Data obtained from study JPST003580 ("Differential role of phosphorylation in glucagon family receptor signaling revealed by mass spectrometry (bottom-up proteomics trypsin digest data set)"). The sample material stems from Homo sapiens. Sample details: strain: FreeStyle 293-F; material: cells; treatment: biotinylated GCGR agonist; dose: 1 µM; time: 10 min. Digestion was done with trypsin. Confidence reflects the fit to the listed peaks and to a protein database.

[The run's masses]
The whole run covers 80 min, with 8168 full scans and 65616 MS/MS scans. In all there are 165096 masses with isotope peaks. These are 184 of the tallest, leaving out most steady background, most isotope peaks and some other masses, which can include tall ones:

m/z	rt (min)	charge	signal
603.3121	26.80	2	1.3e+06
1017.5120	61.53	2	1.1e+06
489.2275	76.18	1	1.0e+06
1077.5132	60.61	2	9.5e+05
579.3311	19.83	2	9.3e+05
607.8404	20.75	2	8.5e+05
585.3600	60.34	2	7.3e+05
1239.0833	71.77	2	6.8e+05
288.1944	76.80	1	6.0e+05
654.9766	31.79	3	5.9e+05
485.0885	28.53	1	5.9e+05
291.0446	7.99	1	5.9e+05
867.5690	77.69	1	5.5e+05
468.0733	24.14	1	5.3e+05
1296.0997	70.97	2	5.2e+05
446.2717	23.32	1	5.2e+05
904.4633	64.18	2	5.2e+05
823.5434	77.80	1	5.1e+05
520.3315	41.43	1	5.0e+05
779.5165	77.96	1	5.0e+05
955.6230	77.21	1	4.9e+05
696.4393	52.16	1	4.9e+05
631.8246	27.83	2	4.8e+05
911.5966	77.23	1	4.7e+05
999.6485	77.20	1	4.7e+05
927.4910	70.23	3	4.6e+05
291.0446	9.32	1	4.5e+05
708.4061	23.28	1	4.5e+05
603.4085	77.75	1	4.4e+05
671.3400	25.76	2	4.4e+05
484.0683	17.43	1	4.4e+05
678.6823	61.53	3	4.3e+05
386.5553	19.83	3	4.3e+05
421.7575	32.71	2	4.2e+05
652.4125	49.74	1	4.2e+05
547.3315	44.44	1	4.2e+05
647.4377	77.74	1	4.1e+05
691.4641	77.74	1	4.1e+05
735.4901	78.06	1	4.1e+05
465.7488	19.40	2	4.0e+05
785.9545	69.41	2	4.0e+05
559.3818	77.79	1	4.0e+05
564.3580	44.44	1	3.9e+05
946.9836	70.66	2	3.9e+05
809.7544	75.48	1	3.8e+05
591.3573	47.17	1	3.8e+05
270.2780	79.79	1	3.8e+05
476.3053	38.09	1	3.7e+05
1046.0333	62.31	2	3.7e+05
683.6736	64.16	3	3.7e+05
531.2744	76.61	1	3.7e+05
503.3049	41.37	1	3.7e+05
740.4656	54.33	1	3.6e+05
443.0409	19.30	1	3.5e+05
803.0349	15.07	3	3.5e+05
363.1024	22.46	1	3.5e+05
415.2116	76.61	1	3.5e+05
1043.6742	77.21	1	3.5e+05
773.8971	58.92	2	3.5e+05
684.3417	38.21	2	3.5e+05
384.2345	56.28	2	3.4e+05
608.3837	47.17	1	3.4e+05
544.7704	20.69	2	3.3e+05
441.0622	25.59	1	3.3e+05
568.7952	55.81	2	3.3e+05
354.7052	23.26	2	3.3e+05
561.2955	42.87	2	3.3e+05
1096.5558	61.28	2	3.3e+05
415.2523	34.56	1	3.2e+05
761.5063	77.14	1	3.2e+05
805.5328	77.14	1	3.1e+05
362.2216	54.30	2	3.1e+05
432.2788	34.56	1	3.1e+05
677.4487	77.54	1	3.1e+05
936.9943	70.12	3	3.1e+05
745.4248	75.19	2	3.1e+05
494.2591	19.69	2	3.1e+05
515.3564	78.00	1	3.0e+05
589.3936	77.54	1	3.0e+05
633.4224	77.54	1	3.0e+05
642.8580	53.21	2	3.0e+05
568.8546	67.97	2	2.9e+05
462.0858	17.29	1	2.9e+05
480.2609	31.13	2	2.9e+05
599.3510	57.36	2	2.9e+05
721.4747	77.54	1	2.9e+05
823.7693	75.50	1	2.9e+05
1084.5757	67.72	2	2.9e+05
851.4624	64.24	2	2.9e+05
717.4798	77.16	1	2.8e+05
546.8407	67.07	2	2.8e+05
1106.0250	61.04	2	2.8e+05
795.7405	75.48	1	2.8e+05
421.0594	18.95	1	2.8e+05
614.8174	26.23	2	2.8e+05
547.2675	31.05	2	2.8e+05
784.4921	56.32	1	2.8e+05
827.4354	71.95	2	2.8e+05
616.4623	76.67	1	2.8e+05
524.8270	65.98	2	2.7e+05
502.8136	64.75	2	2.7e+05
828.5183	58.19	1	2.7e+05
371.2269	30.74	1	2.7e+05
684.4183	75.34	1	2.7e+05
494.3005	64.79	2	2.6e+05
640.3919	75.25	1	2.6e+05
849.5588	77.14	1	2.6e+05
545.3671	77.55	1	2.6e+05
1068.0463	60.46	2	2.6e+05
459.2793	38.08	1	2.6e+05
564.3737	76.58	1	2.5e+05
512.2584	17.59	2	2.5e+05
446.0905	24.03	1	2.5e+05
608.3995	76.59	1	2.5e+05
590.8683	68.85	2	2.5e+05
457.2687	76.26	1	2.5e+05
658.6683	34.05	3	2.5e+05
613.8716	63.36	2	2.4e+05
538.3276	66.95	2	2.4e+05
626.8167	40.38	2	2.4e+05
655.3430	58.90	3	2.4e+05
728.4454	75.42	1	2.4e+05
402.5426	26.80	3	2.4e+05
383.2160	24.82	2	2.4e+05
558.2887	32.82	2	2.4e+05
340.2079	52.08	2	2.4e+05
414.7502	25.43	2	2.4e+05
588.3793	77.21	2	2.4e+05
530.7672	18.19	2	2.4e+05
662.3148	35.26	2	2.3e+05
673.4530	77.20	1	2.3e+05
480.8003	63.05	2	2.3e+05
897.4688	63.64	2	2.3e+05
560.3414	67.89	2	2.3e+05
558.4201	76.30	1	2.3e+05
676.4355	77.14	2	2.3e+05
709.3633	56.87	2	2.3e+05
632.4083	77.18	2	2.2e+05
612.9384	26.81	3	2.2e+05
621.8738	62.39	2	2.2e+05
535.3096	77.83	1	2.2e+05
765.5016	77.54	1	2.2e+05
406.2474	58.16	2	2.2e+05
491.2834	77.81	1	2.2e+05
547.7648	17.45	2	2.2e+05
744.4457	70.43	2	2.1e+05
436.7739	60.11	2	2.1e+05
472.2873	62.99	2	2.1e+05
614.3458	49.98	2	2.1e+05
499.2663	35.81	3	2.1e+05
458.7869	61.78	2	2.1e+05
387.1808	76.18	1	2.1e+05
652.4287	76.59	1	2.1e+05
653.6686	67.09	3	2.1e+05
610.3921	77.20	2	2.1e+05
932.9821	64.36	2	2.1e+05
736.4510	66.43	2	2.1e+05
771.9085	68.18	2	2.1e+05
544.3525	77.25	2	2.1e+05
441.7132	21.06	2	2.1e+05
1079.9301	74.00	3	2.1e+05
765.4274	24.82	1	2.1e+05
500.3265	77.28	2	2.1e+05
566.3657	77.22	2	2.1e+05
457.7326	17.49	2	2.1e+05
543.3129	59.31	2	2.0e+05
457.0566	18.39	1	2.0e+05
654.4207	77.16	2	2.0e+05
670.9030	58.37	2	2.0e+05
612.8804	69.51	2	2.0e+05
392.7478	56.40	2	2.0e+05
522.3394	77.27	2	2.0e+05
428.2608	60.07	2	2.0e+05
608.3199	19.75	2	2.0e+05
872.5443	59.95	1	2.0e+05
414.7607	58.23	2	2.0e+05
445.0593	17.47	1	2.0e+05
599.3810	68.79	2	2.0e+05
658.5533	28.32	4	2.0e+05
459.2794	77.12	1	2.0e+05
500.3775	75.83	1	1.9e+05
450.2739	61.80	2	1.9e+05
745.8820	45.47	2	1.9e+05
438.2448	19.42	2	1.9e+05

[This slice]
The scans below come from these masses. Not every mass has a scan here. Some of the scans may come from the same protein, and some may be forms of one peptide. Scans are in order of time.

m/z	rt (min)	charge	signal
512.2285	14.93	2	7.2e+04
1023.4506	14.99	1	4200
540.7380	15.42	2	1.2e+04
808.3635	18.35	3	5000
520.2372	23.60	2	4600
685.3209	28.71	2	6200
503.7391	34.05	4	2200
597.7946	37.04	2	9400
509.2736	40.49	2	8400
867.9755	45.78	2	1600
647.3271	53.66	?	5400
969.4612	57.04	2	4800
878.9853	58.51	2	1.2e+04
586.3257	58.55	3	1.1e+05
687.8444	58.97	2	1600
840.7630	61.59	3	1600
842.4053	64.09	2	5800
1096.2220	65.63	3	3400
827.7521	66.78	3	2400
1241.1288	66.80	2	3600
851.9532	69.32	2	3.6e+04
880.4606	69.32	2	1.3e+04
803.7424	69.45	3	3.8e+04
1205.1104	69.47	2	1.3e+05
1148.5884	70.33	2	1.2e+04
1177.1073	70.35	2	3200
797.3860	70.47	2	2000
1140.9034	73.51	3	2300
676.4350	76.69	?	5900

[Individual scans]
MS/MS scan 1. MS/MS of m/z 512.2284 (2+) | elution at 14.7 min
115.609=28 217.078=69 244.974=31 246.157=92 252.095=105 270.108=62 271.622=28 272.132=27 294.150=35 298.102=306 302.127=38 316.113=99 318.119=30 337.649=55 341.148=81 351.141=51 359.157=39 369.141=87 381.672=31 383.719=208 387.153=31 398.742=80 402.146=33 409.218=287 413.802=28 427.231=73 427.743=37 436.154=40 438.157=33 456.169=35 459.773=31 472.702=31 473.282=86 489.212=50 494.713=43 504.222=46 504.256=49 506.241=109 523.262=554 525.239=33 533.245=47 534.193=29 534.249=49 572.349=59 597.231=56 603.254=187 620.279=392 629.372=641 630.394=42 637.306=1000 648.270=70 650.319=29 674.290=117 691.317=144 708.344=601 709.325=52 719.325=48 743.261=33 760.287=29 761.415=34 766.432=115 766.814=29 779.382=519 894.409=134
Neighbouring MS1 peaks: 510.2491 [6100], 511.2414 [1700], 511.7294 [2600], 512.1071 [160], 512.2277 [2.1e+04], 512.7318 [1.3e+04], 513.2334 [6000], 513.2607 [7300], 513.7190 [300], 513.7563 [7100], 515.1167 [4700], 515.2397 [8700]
Annotated peaks: 246.157 -> y2, 409.218 -> y3, 523.262 -> y4, 637.306 -> y5, 708.344 -> y6, 779.382 -> y7, 894.409 -> y8, 316.113 -> b3, 387.153 -> b4, 506.241 -> y4-NH3, 620.279 -> y5-NH3, 691.317 -> y6-NH3, 298.102 -> b3-H2O, 369.141 -> b4-H2O, 597.231 -> b6-H2O, 760.287 -> b7-H2O, 359.157 -> a4
Plausible peptides:
1. EDAANNYAR (confident, 99%)
Protein: Tubulin alpha-1A chain (TUBA1A, Q71U36) (or a close relative)

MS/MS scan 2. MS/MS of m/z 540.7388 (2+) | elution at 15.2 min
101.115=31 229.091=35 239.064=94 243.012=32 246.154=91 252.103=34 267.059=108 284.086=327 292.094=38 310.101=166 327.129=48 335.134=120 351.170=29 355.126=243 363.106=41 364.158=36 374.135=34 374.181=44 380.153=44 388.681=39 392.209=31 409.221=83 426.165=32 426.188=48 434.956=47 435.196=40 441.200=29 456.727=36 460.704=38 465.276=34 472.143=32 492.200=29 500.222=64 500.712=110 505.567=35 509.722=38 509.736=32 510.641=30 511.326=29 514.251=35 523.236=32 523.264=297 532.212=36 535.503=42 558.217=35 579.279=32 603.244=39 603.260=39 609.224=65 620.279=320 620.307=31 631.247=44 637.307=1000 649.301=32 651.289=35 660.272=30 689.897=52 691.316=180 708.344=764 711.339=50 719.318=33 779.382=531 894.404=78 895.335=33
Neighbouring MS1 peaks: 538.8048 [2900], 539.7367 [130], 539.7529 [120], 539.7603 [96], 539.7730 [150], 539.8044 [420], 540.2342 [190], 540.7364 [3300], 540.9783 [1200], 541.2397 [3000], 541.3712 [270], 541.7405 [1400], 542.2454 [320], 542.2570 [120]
Relative to scan 1, this peptide measures about 57.02 Da heavier. Recurring here: that scan's y2, y3, y4, y5, y6, y7 and y8.
Annotated peaks: 246.154 -> y2, 409.221 -> y3, 523.264 -> y4, 637.307 -> y5, 708.344 -> y6, 779.382 -> y7, 894.404 -> y8, 558.217 -> b5, 620.279 -> y5-NH3, 691.316 -> y6-NH3, 284.086 -> b2-H2O, 355.126 -> b3-H2O, 426.165 -> b4-H2O
Plausible peptides:
1. (cam)-EDAANNYAR (likely, 70%)
2. E(cam)DAANNYAR (unlikely, 20%)
3. other (unlikely, 10%)
Too few site-determining ions to place the modification firmly.
Protein: Tubulin alpha-1A chain (TUBA1A, Q71U36) (or a close relative)

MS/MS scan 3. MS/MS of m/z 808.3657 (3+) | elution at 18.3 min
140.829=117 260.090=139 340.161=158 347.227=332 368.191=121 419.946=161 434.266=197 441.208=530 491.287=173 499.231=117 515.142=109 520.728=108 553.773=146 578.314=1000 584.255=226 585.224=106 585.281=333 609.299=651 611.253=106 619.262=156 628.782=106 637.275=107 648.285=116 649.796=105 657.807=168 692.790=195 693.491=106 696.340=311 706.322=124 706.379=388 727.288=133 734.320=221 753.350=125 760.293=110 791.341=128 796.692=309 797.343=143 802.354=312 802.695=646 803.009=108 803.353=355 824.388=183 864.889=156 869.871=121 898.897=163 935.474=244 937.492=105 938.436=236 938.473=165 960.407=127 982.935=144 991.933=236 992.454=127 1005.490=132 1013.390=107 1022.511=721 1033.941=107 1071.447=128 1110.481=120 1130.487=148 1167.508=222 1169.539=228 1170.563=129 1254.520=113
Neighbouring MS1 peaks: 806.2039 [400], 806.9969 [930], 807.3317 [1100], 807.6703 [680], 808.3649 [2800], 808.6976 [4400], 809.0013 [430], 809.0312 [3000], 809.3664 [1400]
Annotated peaks: 347.227 -> y3, 434.266 -> y4, 491.287 -> y5, 578.314 -> y6, 706.379 -> y7, 935.474 -> y9, 1022.511 -> y10, 1169.539 -> y11, 585.281 -> y11²⁺, 628.782 -> y12²⁺, 991.933 -> y21²⁺, 340.161 -> b3, 441.208 -> b4, 609.299 -> b6, 696.340 -> b7, 753.350 -> b8, 824.388 -> b9, 938.436 -> b10, 1110.481 -> b12, 1167.508 -> b13, 1254.520 -> b14, 1005.490 -> y10-NH3, 734.320 -> y15-H2O²⁺, 791.341 -> y16-H2O²⁺, 898.897 -> y19-H2O²⁺, 982.935 -> y21-H2O²⁺, 1033.941 -> y22-NH3²⁺, 802.354 -> p-H2O³⁺, 802.695 -> p-NH3³⁺, 260.090 -> int DGS
Plausible peptides:
1. (cam)-APNTPASGANGDGSM(ox)SQTQSGSTVK (likely, 75%)
2. other (unlikely, 25%)
Protein: Protease 1 (P15636, Achromobacter lyticus), a common contaminant, if the peptide is right

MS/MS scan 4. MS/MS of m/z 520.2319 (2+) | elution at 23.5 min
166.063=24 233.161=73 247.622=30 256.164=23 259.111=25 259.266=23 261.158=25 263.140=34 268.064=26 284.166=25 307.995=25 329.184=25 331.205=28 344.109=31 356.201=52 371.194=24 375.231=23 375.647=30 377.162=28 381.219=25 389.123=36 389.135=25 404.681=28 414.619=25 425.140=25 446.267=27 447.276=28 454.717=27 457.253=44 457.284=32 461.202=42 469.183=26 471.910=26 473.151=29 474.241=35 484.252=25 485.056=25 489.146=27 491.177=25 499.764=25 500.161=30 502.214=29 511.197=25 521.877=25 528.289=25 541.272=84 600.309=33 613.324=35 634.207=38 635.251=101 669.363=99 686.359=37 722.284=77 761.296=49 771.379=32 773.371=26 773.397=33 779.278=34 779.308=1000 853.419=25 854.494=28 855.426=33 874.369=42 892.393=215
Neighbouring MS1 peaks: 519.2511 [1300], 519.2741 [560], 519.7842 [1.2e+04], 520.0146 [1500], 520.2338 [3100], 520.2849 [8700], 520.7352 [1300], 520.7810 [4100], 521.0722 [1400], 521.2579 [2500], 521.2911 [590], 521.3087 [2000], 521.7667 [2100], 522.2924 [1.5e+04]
Annotated peaks: 635.251 -> y5, 722.284 -> y6, 779.308 -> y7, 892.393 -> y8, 261.158 -> b2, 502.214 -> y4-H2O, 761.296 -> y7-H2O, 874.369 -> y8-H2O, 233.161 -> a2, 489.146 -> int DEED
Plausible peptides:
1. FLGSDEEDK (confident, 99%)
Protein: Nuclear pore complex protein Nup88 (NUP88, Q99567)

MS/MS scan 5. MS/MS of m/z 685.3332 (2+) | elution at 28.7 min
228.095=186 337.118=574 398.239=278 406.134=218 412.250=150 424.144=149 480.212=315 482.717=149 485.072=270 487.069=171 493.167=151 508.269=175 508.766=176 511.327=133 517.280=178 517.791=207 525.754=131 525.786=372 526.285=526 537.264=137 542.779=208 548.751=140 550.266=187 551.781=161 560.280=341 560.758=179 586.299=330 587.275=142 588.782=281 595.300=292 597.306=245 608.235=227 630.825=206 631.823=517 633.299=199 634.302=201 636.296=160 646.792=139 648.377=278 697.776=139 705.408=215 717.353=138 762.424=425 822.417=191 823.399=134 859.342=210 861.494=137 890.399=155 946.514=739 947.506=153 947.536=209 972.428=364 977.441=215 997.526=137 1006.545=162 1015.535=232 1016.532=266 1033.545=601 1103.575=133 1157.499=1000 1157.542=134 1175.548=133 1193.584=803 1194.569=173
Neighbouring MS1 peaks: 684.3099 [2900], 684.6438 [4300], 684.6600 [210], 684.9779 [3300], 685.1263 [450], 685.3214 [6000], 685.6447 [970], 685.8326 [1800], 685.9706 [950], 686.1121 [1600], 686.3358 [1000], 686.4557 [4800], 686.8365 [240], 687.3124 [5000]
Annotated peaks: 337.118 -> y3, 424.144 -> y4, 608.235 -> y6, 859.342 -> y9, 972.428 -> y10, 1157.499 -> y12, 398.239 -> b4, 511.327 -> b5, 648.377 -> b6, 705.408 -> b7, 762.424 -> b8, 946.514 -> b10, 1033.545 -> b11, 517.280 -> b11²⁺, 1193.584 -> b12, 406.134 -> y4-H2O, 493.167 -> y5-H2O, 1015.535 -> b11-H2O, 1016.532 -> b11-NH3, 508.269 -> b11-H2O²⁺, 508.766 -> b11-NH3²⁺, 1175.548 -> b12-H2O, 588.782 -> b12-NH3²⁺
Plausible peptides:
1. VLGQLHGGPSSC(cam)SA (confident, 99%)
Protein: Protease 1 (P15636, Achromobacter lyticus), a common contaminant

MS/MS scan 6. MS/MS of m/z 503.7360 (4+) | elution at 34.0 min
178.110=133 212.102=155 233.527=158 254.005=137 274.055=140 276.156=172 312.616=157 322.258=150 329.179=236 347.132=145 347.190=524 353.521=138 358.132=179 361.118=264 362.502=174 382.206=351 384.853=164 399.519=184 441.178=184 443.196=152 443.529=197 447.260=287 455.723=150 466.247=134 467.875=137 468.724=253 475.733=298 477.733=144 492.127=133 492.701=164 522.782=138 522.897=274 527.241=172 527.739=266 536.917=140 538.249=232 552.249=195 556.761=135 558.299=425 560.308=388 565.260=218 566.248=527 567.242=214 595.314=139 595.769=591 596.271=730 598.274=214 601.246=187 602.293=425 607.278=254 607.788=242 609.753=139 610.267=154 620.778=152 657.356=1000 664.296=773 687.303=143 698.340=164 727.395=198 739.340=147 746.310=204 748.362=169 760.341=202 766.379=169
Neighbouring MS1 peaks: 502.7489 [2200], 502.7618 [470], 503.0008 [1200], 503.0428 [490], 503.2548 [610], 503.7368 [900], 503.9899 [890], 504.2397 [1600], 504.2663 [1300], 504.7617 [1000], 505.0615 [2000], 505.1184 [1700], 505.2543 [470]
Annotated peaks: 276.156 -> y2, 347.190 -> y3, 560.308 -> y5, 657.356 -> y6, 329.179 -> y6²⁺, 466.247 -> y8²⁺, 522.782 -> y9²⁺, 558.299 -> y10²⁺, 727.395 -> y14²⁺, 609.753 -> b11²⁺, 522.897 -> b14³⁺, 601.246 -> b11-NH3²⁺, 382.206 -> int PNVA
Plausible peptides:
1. DQNYPGAIAIHHPNVAEK, carrying a calcium ion in place of two protons (+37.947 Da) at an undetermined site (probable, 90%)
Protein: Protease 1 (P15636, Achromobacter lyticus), a common contaminant

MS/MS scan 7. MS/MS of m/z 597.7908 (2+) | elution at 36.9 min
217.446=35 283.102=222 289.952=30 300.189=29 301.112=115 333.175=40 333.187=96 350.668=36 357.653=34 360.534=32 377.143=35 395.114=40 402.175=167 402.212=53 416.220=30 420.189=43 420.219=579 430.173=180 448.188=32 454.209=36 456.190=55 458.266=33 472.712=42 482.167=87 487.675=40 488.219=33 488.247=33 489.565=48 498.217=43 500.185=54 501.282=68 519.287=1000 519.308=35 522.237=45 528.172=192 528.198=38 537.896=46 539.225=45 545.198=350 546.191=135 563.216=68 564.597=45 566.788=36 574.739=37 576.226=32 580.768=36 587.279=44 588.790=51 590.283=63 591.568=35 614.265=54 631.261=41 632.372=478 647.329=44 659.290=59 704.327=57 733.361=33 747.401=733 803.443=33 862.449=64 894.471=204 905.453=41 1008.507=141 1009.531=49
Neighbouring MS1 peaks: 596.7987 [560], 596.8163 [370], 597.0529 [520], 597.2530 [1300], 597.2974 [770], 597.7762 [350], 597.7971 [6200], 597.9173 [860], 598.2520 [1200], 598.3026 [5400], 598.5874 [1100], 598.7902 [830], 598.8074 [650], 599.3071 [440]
Annotated peaks: 333.187 -> y3, 420.219 -> y4, 519.287 -> y5, 632.372 -> y6, 747.401 -> y7, 894.471 -> y8, 1008.507 -> y9, 301.112 -> b3, 448.188 -> b4, 563.216 -> b5, 402.212 -> y4-H2O, 501.282 -> y5-H2O, 283.102 -> b3-H2O, 430.173 -> b4-H2O, 545.198 -> b5-H2O, 546.191 -> b5-NH3, 420.189 -> a4, 588.790 -> p-H2O²⁺, 300.189 -> int IVS, 377.143 -> int NFD
Plausible peptides:
1. EGNFDIVSGTR (confident, 99%)
Protein: Dolichol-phosphate mannosyltransferase subunit 1 (DPM1, O60762)

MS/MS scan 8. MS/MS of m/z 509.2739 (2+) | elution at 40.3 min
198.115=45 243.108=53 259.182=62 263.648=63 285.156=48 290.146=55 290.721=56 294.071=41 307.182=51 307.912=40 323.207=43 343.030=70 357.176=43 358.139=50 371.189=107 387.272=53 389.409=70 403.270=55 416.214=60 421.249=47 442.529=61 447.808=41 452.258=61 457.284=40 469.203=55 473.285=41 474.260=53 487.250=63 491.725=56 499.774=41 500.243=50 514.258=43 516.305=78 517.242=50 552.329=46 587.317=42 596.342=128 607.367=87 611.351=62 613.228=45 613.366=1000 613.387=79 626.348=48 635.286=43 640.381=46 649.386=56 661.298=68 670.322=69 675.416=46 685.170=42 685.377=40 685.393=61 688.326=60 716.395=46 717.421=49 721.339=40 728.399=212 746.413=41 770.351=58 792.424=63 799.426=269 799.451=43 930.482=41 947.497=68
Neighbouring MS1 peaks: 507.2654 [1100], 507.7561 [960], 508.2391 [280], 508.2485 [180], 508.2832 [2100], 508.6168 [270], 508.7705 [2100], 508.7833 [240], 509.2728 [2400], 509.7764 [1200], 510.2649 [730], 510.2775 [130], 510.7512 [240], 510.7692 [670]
Annotated peaks: 387.272 -> y3, 516.305 -> y4, 613.366 -> y5, 307.182 -> y5²⁺, 728.399 -> y6, 799.426 -> y7, 290.146 -> b3, 596.342 -> y5-NH3
Plausible peptides:
1. AFADPEVLR (confident, 99%)
Protein: Ankyrin repeat and KH domain-containing protein 1 (ANKHD1, Q8IWZ3) (or a close relative)

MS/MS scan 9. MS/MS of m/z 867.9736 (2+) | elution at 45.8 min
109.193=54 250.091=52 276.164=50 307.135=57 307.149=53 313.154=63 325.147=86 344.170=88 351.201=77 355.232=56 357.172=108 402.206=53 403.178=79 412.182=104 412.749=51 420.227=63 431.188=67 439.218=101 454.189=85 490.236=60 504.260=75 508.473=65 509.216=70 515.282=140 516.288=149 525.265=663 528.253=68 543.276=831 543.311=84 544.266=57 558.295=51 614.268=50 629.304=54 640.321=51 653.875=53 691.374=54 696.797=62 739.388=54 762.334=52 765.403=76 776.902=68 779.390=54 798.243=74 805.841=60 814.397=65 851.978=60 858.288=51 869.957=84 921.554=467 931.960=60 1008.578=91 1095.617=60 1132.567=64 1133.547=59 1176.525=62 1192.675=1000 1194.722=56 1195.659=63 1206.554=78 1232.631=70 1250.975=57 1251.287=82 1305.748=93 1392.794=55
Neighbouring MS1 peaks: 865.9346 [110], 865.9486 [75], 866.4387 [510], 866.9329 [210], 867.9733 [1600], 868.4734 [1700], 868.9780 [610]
Annotated peaks: 276.164 -> y2, 921.554 -> y8, 1008.578 -> y9, 1095.617 -> y10, 1192.675 -> y11, 1305.748 -> y12, 1392.794 -> y13, 543.276 -> b6, 640.321 -> b7, 814.397 -> b9, 325.147 -> b4-H2O, 412.182 -> b5-H2O, 525.265 -> b6-H2O, 515.282 -> a6, 355.232 -> int QLL, 420.227 -> int PPPQ
Plausible peptides:
1. PASSSLPSSPPPQLLTR (probable, 90%)
Protein: Nuclear pore complex protein Nup88 (NUP88, Q99567)

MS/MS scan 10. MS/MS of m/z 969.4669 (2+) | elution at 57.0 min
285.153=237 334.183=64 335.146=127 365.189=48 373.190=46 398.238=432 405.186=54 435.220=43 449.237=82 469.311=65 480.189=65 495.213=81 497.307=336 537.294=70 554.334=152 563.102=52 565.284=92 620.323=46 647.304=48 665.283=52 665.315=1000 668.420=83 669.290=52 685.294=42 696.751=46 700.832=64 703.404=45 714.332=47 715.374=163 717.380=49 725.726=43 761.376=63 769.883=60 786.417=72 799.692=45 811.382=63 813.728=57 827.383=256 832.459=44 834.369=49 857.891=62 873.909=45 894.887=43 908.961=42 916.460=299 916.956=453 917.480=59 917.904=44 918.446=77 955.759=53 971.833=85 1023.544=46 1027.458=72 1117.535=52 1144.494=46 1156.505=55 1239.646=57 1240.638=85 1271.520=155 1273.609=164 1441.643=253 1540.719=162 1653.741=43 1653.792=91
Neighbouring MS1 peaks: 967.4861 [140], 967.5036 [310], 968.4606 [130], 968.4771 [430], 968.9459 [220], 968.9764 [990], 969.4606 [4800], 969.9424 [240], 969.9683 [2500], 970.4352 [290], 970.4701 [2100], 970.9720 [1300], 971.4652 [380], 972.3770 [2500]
Annotated peaks: 335.146 -> y2, 811.382 -> y6, 1027.458 -> y8, 1156.505 -> y9, 1271.520 -> y10, 1441.643 -> y12, 1540.719 -> y13, 1653.792 -> y14, 827.383 -> y14²⁺, 285.153 -> b2, 398.238 -> b3, 497.307 -> b4, 554.334 -> b5, 537.294 -> b5-NH3
Plausible peptides:
1. (cam)-VQLVGLDEESSEFIC(cam)R (likely, 75%)
2. other (unlikely, 25%)
Protein: DDB1- and CUL4-associated factor 7 (DCAF7, P61962), if the peptide is right

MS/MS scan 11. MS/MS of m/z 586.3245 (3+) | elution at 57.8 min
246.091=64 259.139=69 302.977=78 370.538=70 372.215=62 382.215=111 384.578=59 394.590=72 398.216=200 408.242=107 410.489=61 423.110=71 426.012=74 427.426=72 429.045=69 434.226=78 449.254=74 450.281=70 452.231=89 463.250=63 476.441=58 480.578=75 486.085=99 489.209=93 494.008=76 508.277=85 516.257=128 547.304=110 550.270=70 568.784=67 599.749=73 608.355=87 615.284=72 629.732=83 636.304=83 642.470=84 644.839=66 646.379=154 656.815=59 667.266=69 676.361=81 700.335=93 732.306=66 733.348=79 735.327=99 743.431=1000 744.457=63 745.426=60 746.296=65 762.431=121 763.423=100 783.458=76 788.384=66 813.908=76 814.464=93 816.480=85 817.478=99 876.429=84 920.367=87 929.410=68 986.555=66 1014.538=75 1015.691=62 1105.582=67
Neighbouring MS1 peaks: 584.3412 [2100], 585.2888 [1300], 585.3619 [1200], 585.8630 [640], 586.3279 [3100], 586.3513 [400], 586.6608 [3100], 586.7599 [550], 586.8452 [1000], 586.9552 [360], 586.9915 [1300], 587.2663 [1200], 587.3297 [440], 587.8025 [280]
Annotated peaks: 434.226 -> y4, 547.304 -> y5, 646.379 -> y6, 743.431 -> y7, 372.215 -> y7²⁺, 814.464 -> y8, 398.216 -> b3, 608.355 -> b5, 1014.538 -> b9, 762.431 -> b7-H2O, 463.250 -> b8-H2O²⁺
Plausible peptides:
1. IHFPLATYAPVISAEK (probable, 90%)
Protein: Tubulin alpha-1A chain (TUBA1A, Q71U36) (or a close relative)

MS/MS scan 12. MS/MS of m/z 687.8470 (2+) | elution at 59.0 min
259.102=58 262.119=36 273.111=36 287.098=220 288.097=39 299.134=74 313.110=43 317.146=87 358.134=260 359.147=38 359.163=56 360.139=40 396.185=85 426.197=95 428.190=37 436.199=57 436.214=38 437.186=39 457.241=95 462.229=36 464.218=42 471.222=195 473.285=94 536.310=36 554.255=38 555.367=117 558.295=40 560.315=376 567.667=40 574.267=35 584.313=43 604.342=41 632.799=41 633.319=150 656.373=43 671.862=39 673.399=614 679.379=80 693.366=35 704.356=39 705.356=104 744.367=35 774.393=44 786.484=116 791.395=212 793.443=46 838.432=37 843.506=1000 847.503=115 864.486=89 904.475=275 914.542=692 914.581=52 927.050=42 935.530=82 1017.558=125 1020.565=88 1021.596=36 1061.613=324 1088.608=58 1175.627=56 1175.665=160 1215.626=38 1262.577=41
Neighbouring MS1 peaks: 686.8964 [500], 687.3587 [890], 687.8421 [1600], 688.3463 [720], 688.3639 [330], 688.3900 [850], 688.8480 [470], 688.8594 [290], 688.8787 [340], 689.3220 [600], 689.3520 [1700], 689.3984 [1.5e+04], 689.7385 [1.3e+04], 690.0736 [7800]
Annotated peaks: 633.319 -> y5, 704.356 -> y6, 791.395 -> y7, 904.475 -> y8, 1017.558 -> y9, 1088.608 -> y10, 287.098 -> b2, 358.134 -> b3, 471.222 -> b4, 584.313 -> b5, 838.432 -> b8-NH3, 259.102 -> a2
Plausible peptides:
1. (cam)-DNALLSAIEESR (possible, 50%)
2. D(cam)NALLSAIEESR (unlikely, 15%)
3. other (unlikely, 35%)
Too few site-determining ions to place the modification firmly.
Protein: Nuclear pore complex protein Nup93 (NUP93, Q8N1F7), if the peptide is right

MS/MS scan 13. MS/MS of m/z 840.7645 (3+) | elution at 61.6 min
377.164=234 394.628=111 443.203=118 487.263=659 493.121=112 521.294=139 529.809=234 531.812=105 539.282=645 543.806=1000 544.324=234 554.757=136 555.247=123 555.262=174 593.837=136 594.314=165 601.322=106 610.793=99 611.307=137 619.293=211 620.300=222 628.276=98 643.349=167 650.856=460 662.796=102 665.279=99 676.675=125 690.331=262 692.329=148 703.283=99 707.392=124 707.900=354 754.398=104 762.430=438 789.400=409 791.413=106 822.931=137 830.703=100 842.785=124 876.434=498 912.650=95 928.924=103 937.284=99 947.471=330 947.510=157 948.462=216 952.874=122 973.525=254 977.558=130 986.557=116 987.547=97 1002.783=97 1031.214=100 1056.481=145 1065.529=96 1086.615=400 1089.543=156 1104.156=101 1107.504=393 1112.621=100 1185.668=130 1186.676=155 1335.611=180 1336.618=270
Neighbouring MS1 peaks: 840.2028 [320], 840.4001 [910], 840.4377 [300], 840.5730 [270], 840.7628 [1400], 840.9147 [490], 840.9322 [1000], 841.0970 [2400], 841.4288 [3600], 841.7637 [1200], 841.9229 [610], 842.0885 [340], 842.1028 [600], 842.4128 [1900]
Annotated peaks: 377.164 -> y3, 619.293 -> y5, 690.331 -> y6, 789.400 -> y7, 876.434 -> y8, 947.471 -> y9, 1107.504 -> y10, 610.793 -> y11²⁺, 1335.611 -> y12, 762.430 -> b7, 973.525 -> b9, 487.263 -> b9²⁺, 1086.615 -> b10, 543.806 -> b10²⁺, 1185.668 -> b11, 650.856 -> b12²⁺, 707.392 -> b13²⁺, 822.931 -> b15²⁺, 539.282 -> int PNLVD, 1186.676 -> b11 13C, 1336.618 -> y12 13C
Plausible peptides:
1. IVNGHLQPNLVDLC(cam)ASVAELDDK (confident, 99%)
Protein: Nuclear pore complex protein Nup93 (NUP93, Q8N1F7)

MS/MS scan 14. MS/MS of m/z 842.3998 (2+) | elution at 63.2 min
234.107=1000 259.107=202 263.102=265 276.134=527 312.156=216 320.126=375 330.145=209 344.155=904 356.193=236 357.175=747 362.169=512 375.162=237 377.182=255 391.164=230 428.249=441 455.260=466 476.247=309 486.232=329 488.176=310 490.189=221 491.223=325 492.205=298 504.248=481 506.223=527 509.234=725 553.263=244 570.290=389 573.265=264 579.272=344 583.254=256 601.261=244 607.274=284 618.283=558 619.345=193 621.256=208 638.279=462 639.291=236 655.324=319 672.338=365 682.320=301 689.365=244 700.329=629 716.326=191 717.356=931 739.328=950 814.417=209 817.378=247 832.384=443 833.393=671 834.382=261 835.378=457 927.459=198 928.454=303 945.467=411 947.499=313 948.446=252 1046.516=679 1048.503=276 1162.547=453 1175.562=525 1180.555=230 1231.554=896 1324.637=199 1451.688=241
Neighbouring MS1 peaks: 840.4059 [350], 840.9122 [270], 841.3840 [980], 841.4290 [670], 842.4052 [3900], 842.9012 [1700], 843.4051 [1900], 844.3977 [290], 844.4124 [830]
Annotated peaks: 234.107 -> y2, 362.169 -> y3, 509.234 -> y4, 638.279 -> y5, 739.328 -> y6, 1180.555 -> y10, 263.102 -> b2, 320.126 -> b3, 391.164 -> b4, 504.248 -> b5, 618.283 -> b6, 717.356 -> b7, 832.384 -> b8, 945.467 -> b9, 1046.516 -> b10, 1175.562 -> b11, 344.155 -> y3-H2O, 491.223 -> y4-H2O, 492.205 -> y4-NH3, 621.256 -> y5-NH3, 835.378 -> y7-NH3, 1048.503 -> y9-H2O, 1162.547 -> y10-H2O, 486.232 -> b5-H2O, 601.261 -> b6-NH3, 700.329 -> b7-NH3, 927.459 -> b9-H2O, 928.454 -> b9-NH3, 476.247 -> a5, 689.365 -> a7, 833.393 -> p-H2O²⁺, 276.134 -> int FQ, 356.193 -> int GALN, 357.175 -> int DGAL, 377.182 -> int FQT, 506.223 -> int TEFQ
Plausible peptides:
1. FDGALNVDLTEFQTN (confident, 98%)
Protein: Tubulin alpha-1A chain (TUBA1A, Q71U36) (or a close relative)

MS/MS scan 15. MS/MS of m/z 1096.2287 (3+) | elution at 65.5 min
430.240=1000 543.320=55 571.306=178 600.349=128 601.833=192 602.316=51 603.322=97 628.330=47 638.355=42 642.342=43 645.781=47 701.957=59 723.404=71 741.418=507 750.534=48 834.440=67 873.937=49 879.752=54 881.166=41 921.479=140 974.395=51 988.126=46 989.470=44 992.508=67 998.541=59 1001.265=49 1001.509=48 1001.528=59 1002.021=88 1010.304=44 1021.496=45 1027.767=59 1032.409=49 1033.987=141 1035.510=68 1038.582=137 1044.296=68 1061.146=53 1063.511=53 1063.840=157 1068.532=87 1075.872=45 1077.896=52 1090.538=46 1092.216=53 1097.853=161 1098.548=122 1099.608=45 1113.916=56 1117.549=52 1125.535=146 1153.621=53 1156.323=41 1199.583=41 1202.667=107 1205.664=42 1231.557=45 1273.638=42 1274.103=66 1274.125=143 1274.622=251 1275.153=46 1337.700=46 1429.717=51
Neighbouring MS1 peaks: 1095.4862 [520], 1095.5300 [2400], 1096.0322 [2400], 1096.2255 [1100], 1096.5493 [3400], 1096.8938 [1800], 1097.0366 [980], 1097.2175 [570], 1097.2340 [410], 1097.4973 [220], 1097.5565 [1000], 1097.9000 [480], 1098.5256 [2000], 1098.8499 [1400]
Annotated peaks: 430.240 -> y4, 543.320 -> y5, 600.349 -> y6, 834.440 -> y8, 921.479 -> y9, 992.508 -> y10, 1202.667 -> y12, 601.833 -> y12²⁺, 1273.638 -> y27²⁺, 571.306 -> b6, 628.330 -> b7, 741.418 -> b8, 1038.582 -> b11, 1153.621 -> b12, 1337.700 -> b14, 1429.717 -> y15-H2O, 723.404 -> b8-H2O, 1090.538 -> p-NH3³⁺
Plausible peptides:
1. VSTSPVGLPSIDPSGSSPSSSSAPLASFSGIPGTR (probable, 90%)
Protein: Ankyrin repeat and KH domain-containing protein 1 (ANKHD1, Q8IWZ3)

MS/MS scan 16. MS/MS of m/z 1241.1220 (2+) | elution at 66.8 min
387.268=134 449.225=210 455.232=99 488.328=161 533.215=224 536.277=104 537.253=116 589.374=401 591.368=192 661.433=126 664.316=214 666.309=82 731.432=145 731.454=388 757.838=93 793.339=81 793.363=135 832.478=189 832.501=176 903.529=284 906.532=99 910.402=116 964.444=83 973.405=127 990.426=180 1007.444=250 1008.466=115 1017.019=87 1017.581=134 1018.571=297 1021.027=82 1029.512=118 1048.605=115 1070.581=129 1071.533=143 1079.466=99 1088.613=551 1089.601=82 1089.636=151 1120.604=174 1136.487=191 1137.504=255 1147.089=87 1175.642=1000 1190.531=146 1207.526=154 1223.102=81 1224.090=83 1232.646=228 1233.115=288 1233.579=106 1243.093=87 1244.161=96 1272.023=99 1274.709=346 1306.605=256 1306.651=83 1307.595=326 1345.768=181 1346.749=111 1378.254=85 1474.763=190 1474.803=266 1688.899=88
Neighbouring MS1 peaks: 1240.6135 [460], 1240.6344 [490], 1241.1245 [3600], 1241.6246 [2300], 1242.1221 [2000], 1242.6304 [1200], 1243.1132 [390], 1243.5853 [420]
Annotated peaks: 387.268 -> y3, 488.328 -> y4, 589.374 -> y5, 731.432 -> y7, 832.478 -> y8, 903.529 -> y9, 1017.581 -> y10, 1088.613 -> y11, 1175.642 -> y12, 1274.709 -> y13, 1345.768 -> y14, 1474.803 -> y15, 1688.899 -> y17, 1017.019 -> y20²⁺, 1147.089 -> y22²⁺, 449.225 -> b4, 664.316 -> b6, 793.363 -> b7, 1007.444 -> b9, 1136.487 -> b10, 1207.526 -> b11, 1306.605 -> b12, 1070.581 -> y11-H2O, 990.426 -> b9-NH3, 1190.531 -> b11-NH3
Plausible peptides:
1. GMFLSQEDVEAVSANATAATTVLR (confident, 99%)
Protein: REST corepressor 1 (RCOR1, Q9UKL0)

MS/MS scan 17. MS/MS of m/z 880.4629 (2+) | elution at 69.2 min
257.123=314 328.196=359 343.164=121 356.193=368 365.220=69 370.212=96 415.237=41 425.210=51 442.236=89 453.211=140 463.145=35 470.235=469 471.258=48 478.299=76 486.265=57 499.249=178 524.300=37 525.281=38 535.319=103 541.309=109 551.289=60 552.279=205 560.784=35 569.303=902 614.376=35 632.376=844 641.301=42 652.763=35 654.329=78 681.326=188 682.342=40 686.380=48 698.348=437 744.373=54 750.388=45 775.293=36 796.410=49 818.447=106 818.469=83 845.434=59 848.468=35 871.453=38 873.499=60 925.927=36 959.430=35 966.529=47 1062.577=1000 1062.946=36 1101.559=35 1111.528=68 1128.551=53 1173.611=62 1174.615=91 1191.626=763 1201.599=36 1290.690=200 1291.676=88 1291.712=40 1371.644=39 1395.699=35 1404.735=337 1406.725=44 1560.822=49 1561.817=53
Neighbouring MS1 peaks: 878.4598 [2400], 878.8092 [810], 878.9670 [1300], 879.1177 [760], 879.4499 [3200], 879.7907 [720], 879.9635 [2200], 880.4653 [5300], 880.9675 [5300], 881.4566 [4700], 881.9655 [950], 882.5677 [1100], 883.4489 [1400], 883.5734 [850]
Annotated peaks: 365.220 -> y3, 478.299 -> y4, 535.319 -> y5, 632.376 -> y6, 818.447 -> y7, 1062.577 -> y9, 1191.626 -> y10, 1290.690 -> y11, 1404.735 -> y12, 1560.822 -> y14, 257.123 -> b3, 356.193 -> b4, 470.235 -> b5, 569.303 -> b6, 698.348 -> b7, 1128.551 -> b10, 1395.699 -> b13, 1173.611 -> y10-H2O, 453.211 -> b5-NH3, 551.289 -> b6-H2O, 552.279 -> b6-NH3, 681.326 -> b7-NH3, 1111.528 -> b10-NH3, 328.196 -> a4, 541.309 -> a6, 871.453 -> p-H2O²⁺, 343.164 -> int NVE, 370.212 -> int GVNV, 415.237 -> int PGLF, 1174.615 -> y10-H2O 13C, 1561.817 -> y14 13C
Plausible peptides:
1. (cam)-AAGVNVEPFWPGLFAK (likely, 70%)
2. other (unlikely, 30%)
Protein: Large ribosomal subunit protein P1 (RPLP1, P05386), if the peptide is right

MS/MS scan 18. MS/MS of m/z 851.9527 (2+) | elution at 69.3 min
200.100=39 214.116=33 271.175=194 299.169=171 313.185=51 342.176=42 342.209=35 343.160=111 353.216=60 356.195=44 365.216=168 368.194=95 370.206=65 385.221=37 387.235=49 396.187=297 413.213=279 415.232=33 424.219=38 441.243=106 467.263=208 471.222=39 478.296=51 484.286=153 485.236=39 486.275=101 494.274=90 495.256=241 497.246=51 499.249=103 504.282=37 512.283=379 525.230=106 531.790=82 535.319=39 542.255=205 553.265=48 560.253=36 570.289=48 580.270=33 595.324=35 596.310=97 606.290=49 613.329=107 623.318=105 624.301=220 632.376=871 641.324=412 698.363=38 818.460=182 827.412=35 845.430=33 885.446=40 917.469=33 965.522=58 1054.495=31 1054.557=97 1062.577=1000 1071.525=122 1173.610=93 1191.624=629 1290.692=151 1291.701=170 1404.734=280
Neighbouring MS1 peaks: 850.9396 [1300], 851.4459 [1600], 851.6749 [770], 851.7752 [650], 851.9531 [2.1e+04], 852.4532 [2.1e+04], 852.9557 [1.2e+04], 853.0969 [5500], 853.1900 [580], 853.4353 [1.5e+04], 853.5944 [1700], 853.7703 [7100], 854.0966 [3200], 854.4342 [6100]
Annotated peaks: 365.216 -> y3, 478.296 -> y4, 535.319 -> y5, 632.376 -> y6, 818.460 -> y7, 965.522 -> y8, 1062.577 -> y9, 531.790 -> y9²⁺, 1191.624 -> y10, 596.310 -> y10²⁺, 1290.692 -> y11, 1404.734 -> y12, 200.100 -> b3, 299.169 -> b4, 413.213 -> b5, 512.283 -> b6, 641.324 -> b7, 885.446 -> b9, 1071.525 -> b10, 1173.610 -> y10-H2O, 396.187 -> b5-NH3, 494.274 -> b6-H2O, 495.256 -> b6-NH3, 623.318 -> b7-H2O, 624.301 -> b7-NH3, 1054.495 -> b10-NH3, 271.175 -> a4, 385.221 -> a5, 484.286 -> a6, 613.329 -> a7, 214.116 -> int VN, 313.185 -> int VNV, 342.176 -> int AGVN, 343.160 -> int NVE, 370.206 -> int GVNV, 415.232 -> int PGLF, 560.253 -> int EPFW, 698.363 -> int PFWPGL, 1291.701 -> y11 13C
Plausible peptides:
1. AAGVNVEPFWPGLFAK (confident, 99%)
Protein: Large ribosomal subunit protein P1 (RPLP1, P05386)

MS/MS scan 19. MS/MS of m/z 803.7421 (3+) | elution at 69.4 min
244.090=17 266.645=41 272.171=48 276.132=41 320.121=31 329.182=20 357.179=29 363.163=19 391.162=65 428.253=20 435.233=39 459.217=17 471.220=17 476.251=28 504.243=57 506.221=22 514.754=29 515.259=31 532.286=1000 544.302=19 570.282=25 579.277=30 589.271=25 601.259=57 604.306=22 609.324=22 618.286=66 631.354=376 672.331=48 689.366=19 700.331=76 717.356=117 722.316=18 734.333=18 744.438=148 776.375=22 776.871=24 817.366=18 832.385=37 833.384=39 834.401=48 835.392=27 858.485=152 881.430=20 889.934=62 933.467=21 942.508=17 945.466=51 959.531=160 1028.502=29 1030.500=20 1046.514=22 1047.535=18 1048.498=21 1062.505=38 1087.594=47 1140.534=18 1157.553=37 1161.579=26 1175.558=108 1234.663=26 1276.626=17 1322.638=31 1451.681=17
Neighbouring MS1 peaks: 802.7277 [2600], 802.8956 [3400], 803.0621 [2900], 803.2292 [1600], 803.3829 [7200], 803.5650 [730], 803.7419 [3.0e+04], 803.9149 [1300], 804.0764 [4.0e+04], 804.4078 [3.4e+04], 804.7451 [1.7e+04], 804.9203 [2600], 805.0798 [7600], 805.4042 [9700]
Compared with scan 14, this peptide measures about 725.42 Da heavier. Recurring here: scan 14's b4, b5, b6, b7, b8, b9, b10 and b11. Shifted by that mass: scan 14's y2 to 959.531 (y8 here), y3 to 1087.594 (y9 here), y4 to 1234.663 (y10 here).
Annotated peaks: 272.171 -> y2, 435.233 -> y3, 532.286 -> y4, 266.645 -> y4²⁺, 631.354 -> y5, 744.438 -> y6, 858.485 -> y7, 959.531 -> y8, 1087.594 -> y9, 544.302 -> y9²⁺, 1234.663 -> y10, 320.121 -> b3, 391.162 -> b4, 504.243 -> b5, 618.286 -> b6, 717.356 -> b7, 832.385 -> b8, 945.466 -> b9, 1046.514 -> b10, 1175.558 -> b11, 1322.638 -> b12, 515.259 -> y4-NH3, 942.508 -> y8-NH3, 609.324 -> y10-NH3²⁺, 601.259 -> b6-NH3, 700.331 -> b7-NH3, 1028.502 -> b10-H2O, 1157.553 -> b11-H2O, 363.163 -> a4, 476.251 -> a5, 276.132 -> int FQ, 329.182 -> int TNL, 357.179 -> int DGAL, 428.253 -> int TNLV, 506.221 -> int TEFQ, 833.384 -> b8 13C
Plausible peptides:
1. FDGALNVDLTEFQTNLVPYPR (confident, 99%)
Protein: Tubulin alpha-1A chain (TUBA1A, Q71U36) (or a close relative)

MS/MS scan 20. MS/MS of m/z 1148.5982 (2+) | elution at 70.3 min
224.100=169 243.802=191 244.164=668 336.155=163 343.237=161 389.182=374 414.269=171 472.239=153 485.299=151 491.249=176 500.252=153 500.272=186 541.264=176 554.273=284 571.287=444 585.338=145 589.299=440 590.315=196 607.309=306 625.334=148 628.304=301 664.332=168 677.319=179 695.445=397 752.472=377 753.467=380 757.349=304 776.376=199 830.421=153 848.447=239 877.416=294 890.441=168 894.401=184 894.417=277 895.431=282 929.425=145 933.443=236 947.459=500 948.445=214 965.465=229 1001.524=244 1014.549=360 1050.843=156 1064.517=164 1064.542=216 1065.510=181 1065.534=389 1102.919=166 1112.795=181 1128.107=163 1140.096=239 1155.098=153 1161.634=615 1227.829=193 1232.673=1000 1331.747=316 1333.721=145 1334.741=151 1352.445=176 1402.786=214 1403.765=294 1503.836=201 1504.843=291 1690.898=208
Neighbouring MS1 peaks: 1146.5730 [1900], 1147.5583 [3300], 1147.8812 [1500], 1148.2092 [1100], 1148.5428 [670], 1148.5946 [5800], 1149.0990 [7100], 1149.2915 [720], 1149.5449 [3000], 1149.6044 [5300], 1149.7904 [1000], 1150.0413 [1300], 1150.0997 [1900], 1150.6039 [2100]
Annotated peaks: 244.164 -> y2, 343.237 -> y3, 414.269 -> y4, 485.299 -> y5, 695.445 -> y7, 752.472 -> y8, 1014.549 -> y10, 1161.634 -> y11, 1232.673 -> y12, 1331.747 -> y13, 1402.786 -> y14, 1503.836 -> y15, 336.155 -> b3, 607.309 -> b6, 664.332 -> b7, 894.417 -> b9, 965.465 -> b10, 1064.517 -> b11, 389.182 -> b4-H2O, 589.299 -> b6-H2O, 947.459 -> b10-H2O, 1140.096 -> p-NH3²⁺, 1504.843 -> y15 13C
Plausible peptides:
1. AYTASLGETAVAFDFGPLAAVPK (confident, 99%)
Protein: Nuclear pore complex protein Nup88 (NUP88, Q99567)

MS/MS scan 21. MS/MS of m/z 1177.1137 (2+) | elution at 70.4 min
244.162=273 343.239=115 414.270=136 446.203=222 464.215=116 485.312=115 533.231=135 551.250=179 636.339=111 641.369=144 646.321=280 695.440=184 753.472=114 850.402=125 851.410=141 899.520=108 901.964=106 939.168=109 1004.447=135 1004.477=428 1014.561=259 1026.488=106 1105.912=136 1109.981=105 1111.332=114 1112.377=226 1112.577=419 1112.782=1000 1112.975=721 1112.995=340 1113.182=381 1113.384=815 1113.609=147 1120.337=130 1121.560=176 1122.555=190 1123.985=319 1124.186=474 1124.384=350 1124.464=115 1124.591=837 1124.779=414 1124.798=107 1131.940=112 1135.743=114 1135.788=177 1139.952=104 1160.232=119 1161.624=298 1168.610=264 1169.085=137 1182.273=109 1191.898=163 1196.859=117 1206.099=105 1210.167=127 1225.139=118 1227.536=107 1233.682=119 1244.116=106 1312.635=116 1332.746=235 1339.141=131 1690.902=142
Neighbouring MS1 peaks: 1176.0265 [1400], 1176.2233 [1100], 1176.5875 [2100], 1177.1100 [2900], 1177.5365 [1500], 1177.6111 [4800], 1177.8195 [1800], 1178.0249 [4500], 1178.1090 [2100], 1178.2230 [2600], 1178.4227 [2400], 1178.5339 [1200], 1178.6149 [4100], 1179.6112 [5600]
Against scan 20, the neutral mass is about 57.03 Da heavier. Shared peaks include scan 20's y2, y3, y4, y7, y10 and y11. Shifted by that mass: that scan's b11 to 1121.560.
Annotated peaks: 244.162 -> y2, 343.239 -> y3, 414.270 -> y4, 485.312 -> y5, 695.440 -> y7, 899.520 -> y9, 1014.561 -> y10, 1161.624 -> y11, 464.215 -> b4, 551.250 -> b5, 850.402 -> b8, 1121.560 -> b11, 446.203 -> b4-H2O, 533.231 -> b5-H2O, 646.321 -> b6-H2O, 1004.477 -> b10-H2O, 1168.610 -> p-NH3²⁺, 1122.555 -> b11 13C
Plausible peptides:
1. (cam)-AYTASLGETAVAFDFGPLAAVPK (likely, 70%)
2. other (unlikely, 30%)
Protein: Nuclear pore complex protein Nup88 (NUP88, Q99567), if the peptide is right

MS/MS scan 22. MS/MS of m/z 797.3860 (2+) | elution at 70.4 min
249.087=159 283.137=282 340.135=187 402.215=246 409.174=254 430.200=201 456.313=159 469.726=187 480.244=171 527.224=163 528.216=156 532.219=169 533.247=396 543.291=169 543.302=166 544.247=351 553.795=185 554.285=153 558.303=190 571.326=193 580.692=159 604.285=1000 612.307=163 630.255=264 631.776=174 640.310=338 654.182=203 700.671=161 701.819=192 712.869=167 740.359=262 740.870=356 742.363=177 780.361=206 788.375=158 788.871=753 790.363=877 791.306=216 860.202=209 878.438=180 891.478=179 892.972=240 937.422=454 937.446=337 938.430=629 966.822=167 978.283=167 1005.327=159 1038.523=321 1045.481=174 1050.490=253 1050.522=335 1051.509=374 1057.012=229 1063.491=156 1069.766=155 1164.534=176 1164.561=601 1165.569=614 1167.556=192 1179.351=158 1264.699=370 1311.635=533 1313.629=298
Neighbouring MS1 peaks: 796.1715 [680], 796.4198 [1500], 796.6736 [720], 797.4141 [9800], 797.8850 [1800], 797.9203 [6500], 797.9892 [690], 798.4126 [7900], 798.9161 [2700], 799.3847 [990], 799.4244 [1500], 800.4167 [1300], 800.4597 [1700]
Annotated peaks: 533.247 -> y4, 604.285 -> y5, 790.363 -> y6, 937.422 -> y7, 1050.522 -> y8, 1164.561 -> y9, 1311.635 -> y10, 740.359 -> y12²⁺, 283.137 -> b3, 430.200 -> b4, 544.247 -> b5, 527.224 -> b5-NH3, 640.310 -> b6-NH3, 402.215 -> a4, 788.375 -> p-H2O²⁺, 788.871 -> p-NH3²⁺, 543.291 -> int PAFNL, 1165.569 -> y9 13C
Plausible peptides:
1. NPAFNLFWAGWDR (confident, 99%)
Protein: Protease 1 (P15636, Achromobacter lyticus), a common contaminant

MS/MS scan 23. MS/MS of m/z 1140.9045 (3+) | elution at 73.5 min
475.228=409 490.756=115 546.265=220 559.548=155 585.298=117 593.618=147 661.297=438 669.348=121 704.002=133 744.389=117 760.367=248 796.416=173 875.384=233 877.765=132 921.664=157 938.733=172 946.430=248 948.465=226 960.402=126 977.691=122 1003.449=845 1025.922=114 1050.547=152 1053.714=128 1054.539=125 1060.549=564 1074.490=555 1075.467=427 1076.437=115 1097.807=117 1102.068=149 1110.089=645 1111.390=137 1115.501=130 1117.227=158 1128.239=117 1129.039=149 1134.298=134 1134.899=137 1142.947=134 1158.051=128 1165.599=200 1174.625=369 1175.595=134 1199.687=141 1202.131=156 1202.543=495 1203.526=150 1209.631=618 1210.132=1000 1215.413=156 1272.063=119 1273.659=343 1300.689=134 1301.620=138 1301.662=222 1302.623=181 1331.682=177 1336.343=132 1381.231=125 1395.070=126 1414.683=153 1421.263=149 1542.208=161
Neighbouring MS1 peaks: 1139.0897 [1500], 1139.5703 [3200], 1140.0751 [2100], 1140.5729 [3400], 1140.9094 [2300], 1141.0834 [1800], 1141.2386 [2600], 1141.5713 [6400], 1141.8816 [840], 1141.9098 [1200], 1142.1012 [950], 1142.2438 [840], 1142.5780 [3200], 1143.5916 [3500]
Annotated peaks: 475.228 -> y4, 546.265 -> y5, 661.297 -> y6, 760.367 -> y7, 875.384 -> y8, 946.430 -> y9, 1003.449 -> y10, 1074.490 -> y11, 1202.543 -> y12, 1301.620 -> y13, 1414.683 -> y14, 669.348 -> b6, 1054.539 -> b10, 1060.549 -> b20²⁺, 1110.089 -> b21²⁺, 1209.631 -> b23²⁺, 1273.659 -> b25²⁺, 1175.595 -> y23-NH3²⁺, 1165.599 -> b22-NH3²⁺, 1134.899 -> p-H2O³⁺, 1210.132 -> b23²⁺ 13C, 1302.623 -> y13 13C
Plausible peptides:
1. GNTPLWLASNGGHFDVVQLLVQAGADVDAADNR (probable, 90%)
Protein: Ankyrin repeat and KH domain-containing protein 1 (ANKHD1, Q8IWZ3)

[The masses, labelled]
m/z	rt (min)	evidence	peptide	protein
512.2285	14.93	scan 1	EDAANNYAR	TUBA1A (or a close relative)
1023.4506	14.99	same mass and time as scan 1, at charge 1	EDAANNYAR	TUBA1A (or a close relative)
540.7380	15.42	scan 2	(cam)-EDAANNYAR (site uncertain)	TUBA1A (or a close relative)
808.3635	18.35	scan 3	(cam)-APNTPASGANGDGSM(ox)SQTQSGSTVK (uncertain)	Protease 1 (P15636) of Achromobacter lyticus, a contaminant, if the peptide is right
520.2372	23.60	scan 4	FLGSDEEDK	NUP88
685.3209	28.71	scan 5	VLGQLHGGPSSC(cam)SA	Protease 1 (P15636) of Achromobacter lyticus, a contaminant
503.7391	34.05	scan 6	DQNYPGAIAIHHPNVAEK with a calcium ion in place of two protons (+37.947 Da); the site is not settled	Protease 1 (P15636) of Achromobacter lyticus, a contaminant
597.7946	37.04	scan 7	EGNFDIVSGTR	DPM1
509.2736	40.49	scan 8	AFADPEVLR	ANKHD1 (or a close relative)
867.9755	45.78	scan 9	PASSSLPSSPPPQLLTR	NUP88
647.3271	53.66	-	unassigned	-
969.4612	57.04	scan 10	(cam)-VQLVGLDEESSEFIC(cam)R (uncertain)	DCAF7, if the peptide is right
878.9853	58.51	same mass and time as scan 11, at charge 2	IHFPLATYAPVISAEK	TUBA1A (or a close relative)
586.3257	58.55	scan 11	IHFPLATYAPVISAEK	TUBA1A (or a close relative)
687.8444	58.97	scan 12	(cam)-DNALLSAIEESR (uncertain)	NUP93, if the peptide is right
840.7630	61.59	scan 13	IVNGHLQPNLVDLC(cam)ASVAELDDK	NUP93
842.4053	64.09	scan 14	FDGALNVDLTEFQTN	TUBA1A (or a close relative)
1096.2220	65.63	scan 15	VSTSPVGLPSIDPSGSSPSSSSAPLASFSGIPGTR	ANKHD1
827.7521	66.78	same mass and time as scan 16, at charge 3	GMFLSQEDVEAVSANATAATTVLR	RCOR1
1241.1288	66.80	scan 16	GMFLSQEDVEAVSANATAATTVLR	RCOR1
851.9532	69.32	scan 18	AAGVNVEPFWPGLFAK	RPLP1
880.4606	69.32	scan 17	(cam)-AAGVNVEPFWPGLFAK (uncertain)	RPLP1, if the peptide is right
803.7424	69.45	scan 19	FDGALNVDLTEFQTNLVPYPR	TUBA1A (or a close relative)
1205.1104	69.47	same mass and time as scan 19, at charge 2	FDGALNVDLTEFQTNLVPYPR	TUBA1A (or a close relative)
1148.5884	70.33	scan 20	AYTASLGETAVAFDFGPLAAVPK	NUP88
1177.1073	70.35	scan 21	(cam)-AYTASLGETAVAFDFGPLAAVPK (uncertain)	NUP88, if the peptide is right
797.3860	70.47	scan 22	NPAFNLFWAGWDR	Protease 1 (P15636) of Achromobacter lyticus, a contaminant
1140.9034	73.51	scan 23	GNTPLWLASNGGHFDVVQLLVQAGADVDAADNR	ANKHD1
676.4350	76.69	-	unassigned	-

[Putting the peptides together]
- Scans 1, 2, 11, 14 and 19: 4 peptides of Tubulin alpha-1A chain (TUBA1A, Q71U36). These scans cover residues 97-105 and 244-280 of its 451 residues. Each could also come from a close relative.
- Scans 4, 9 and 20: 3 peptides of Nuclear pore complex protein Nup88 (NUP88, Q99567). These scans cover residues 42-58, 229-251 and 427-435 of its 741 residues. Scan 21 may belong here too.
- Scans 5, 6 and 22: 3 peptides of Protease 1 (P15636, Achromobacter lyticus), a common contaminant. These scans cover residues 329-341, 343-360 and 410-423 of its 653 residues. Scan 3 may belong here too.
- Scans 8, 15 and 23: 3 peptides of Ankyrin repeat and KH domain-containing protein 1 (ANKHD1, Q8IWZ3). These scans cover residues 165-173, 1325-1357 and 2278-2312 of its 2542 residues. 1 of the peptides could also come from a close relative.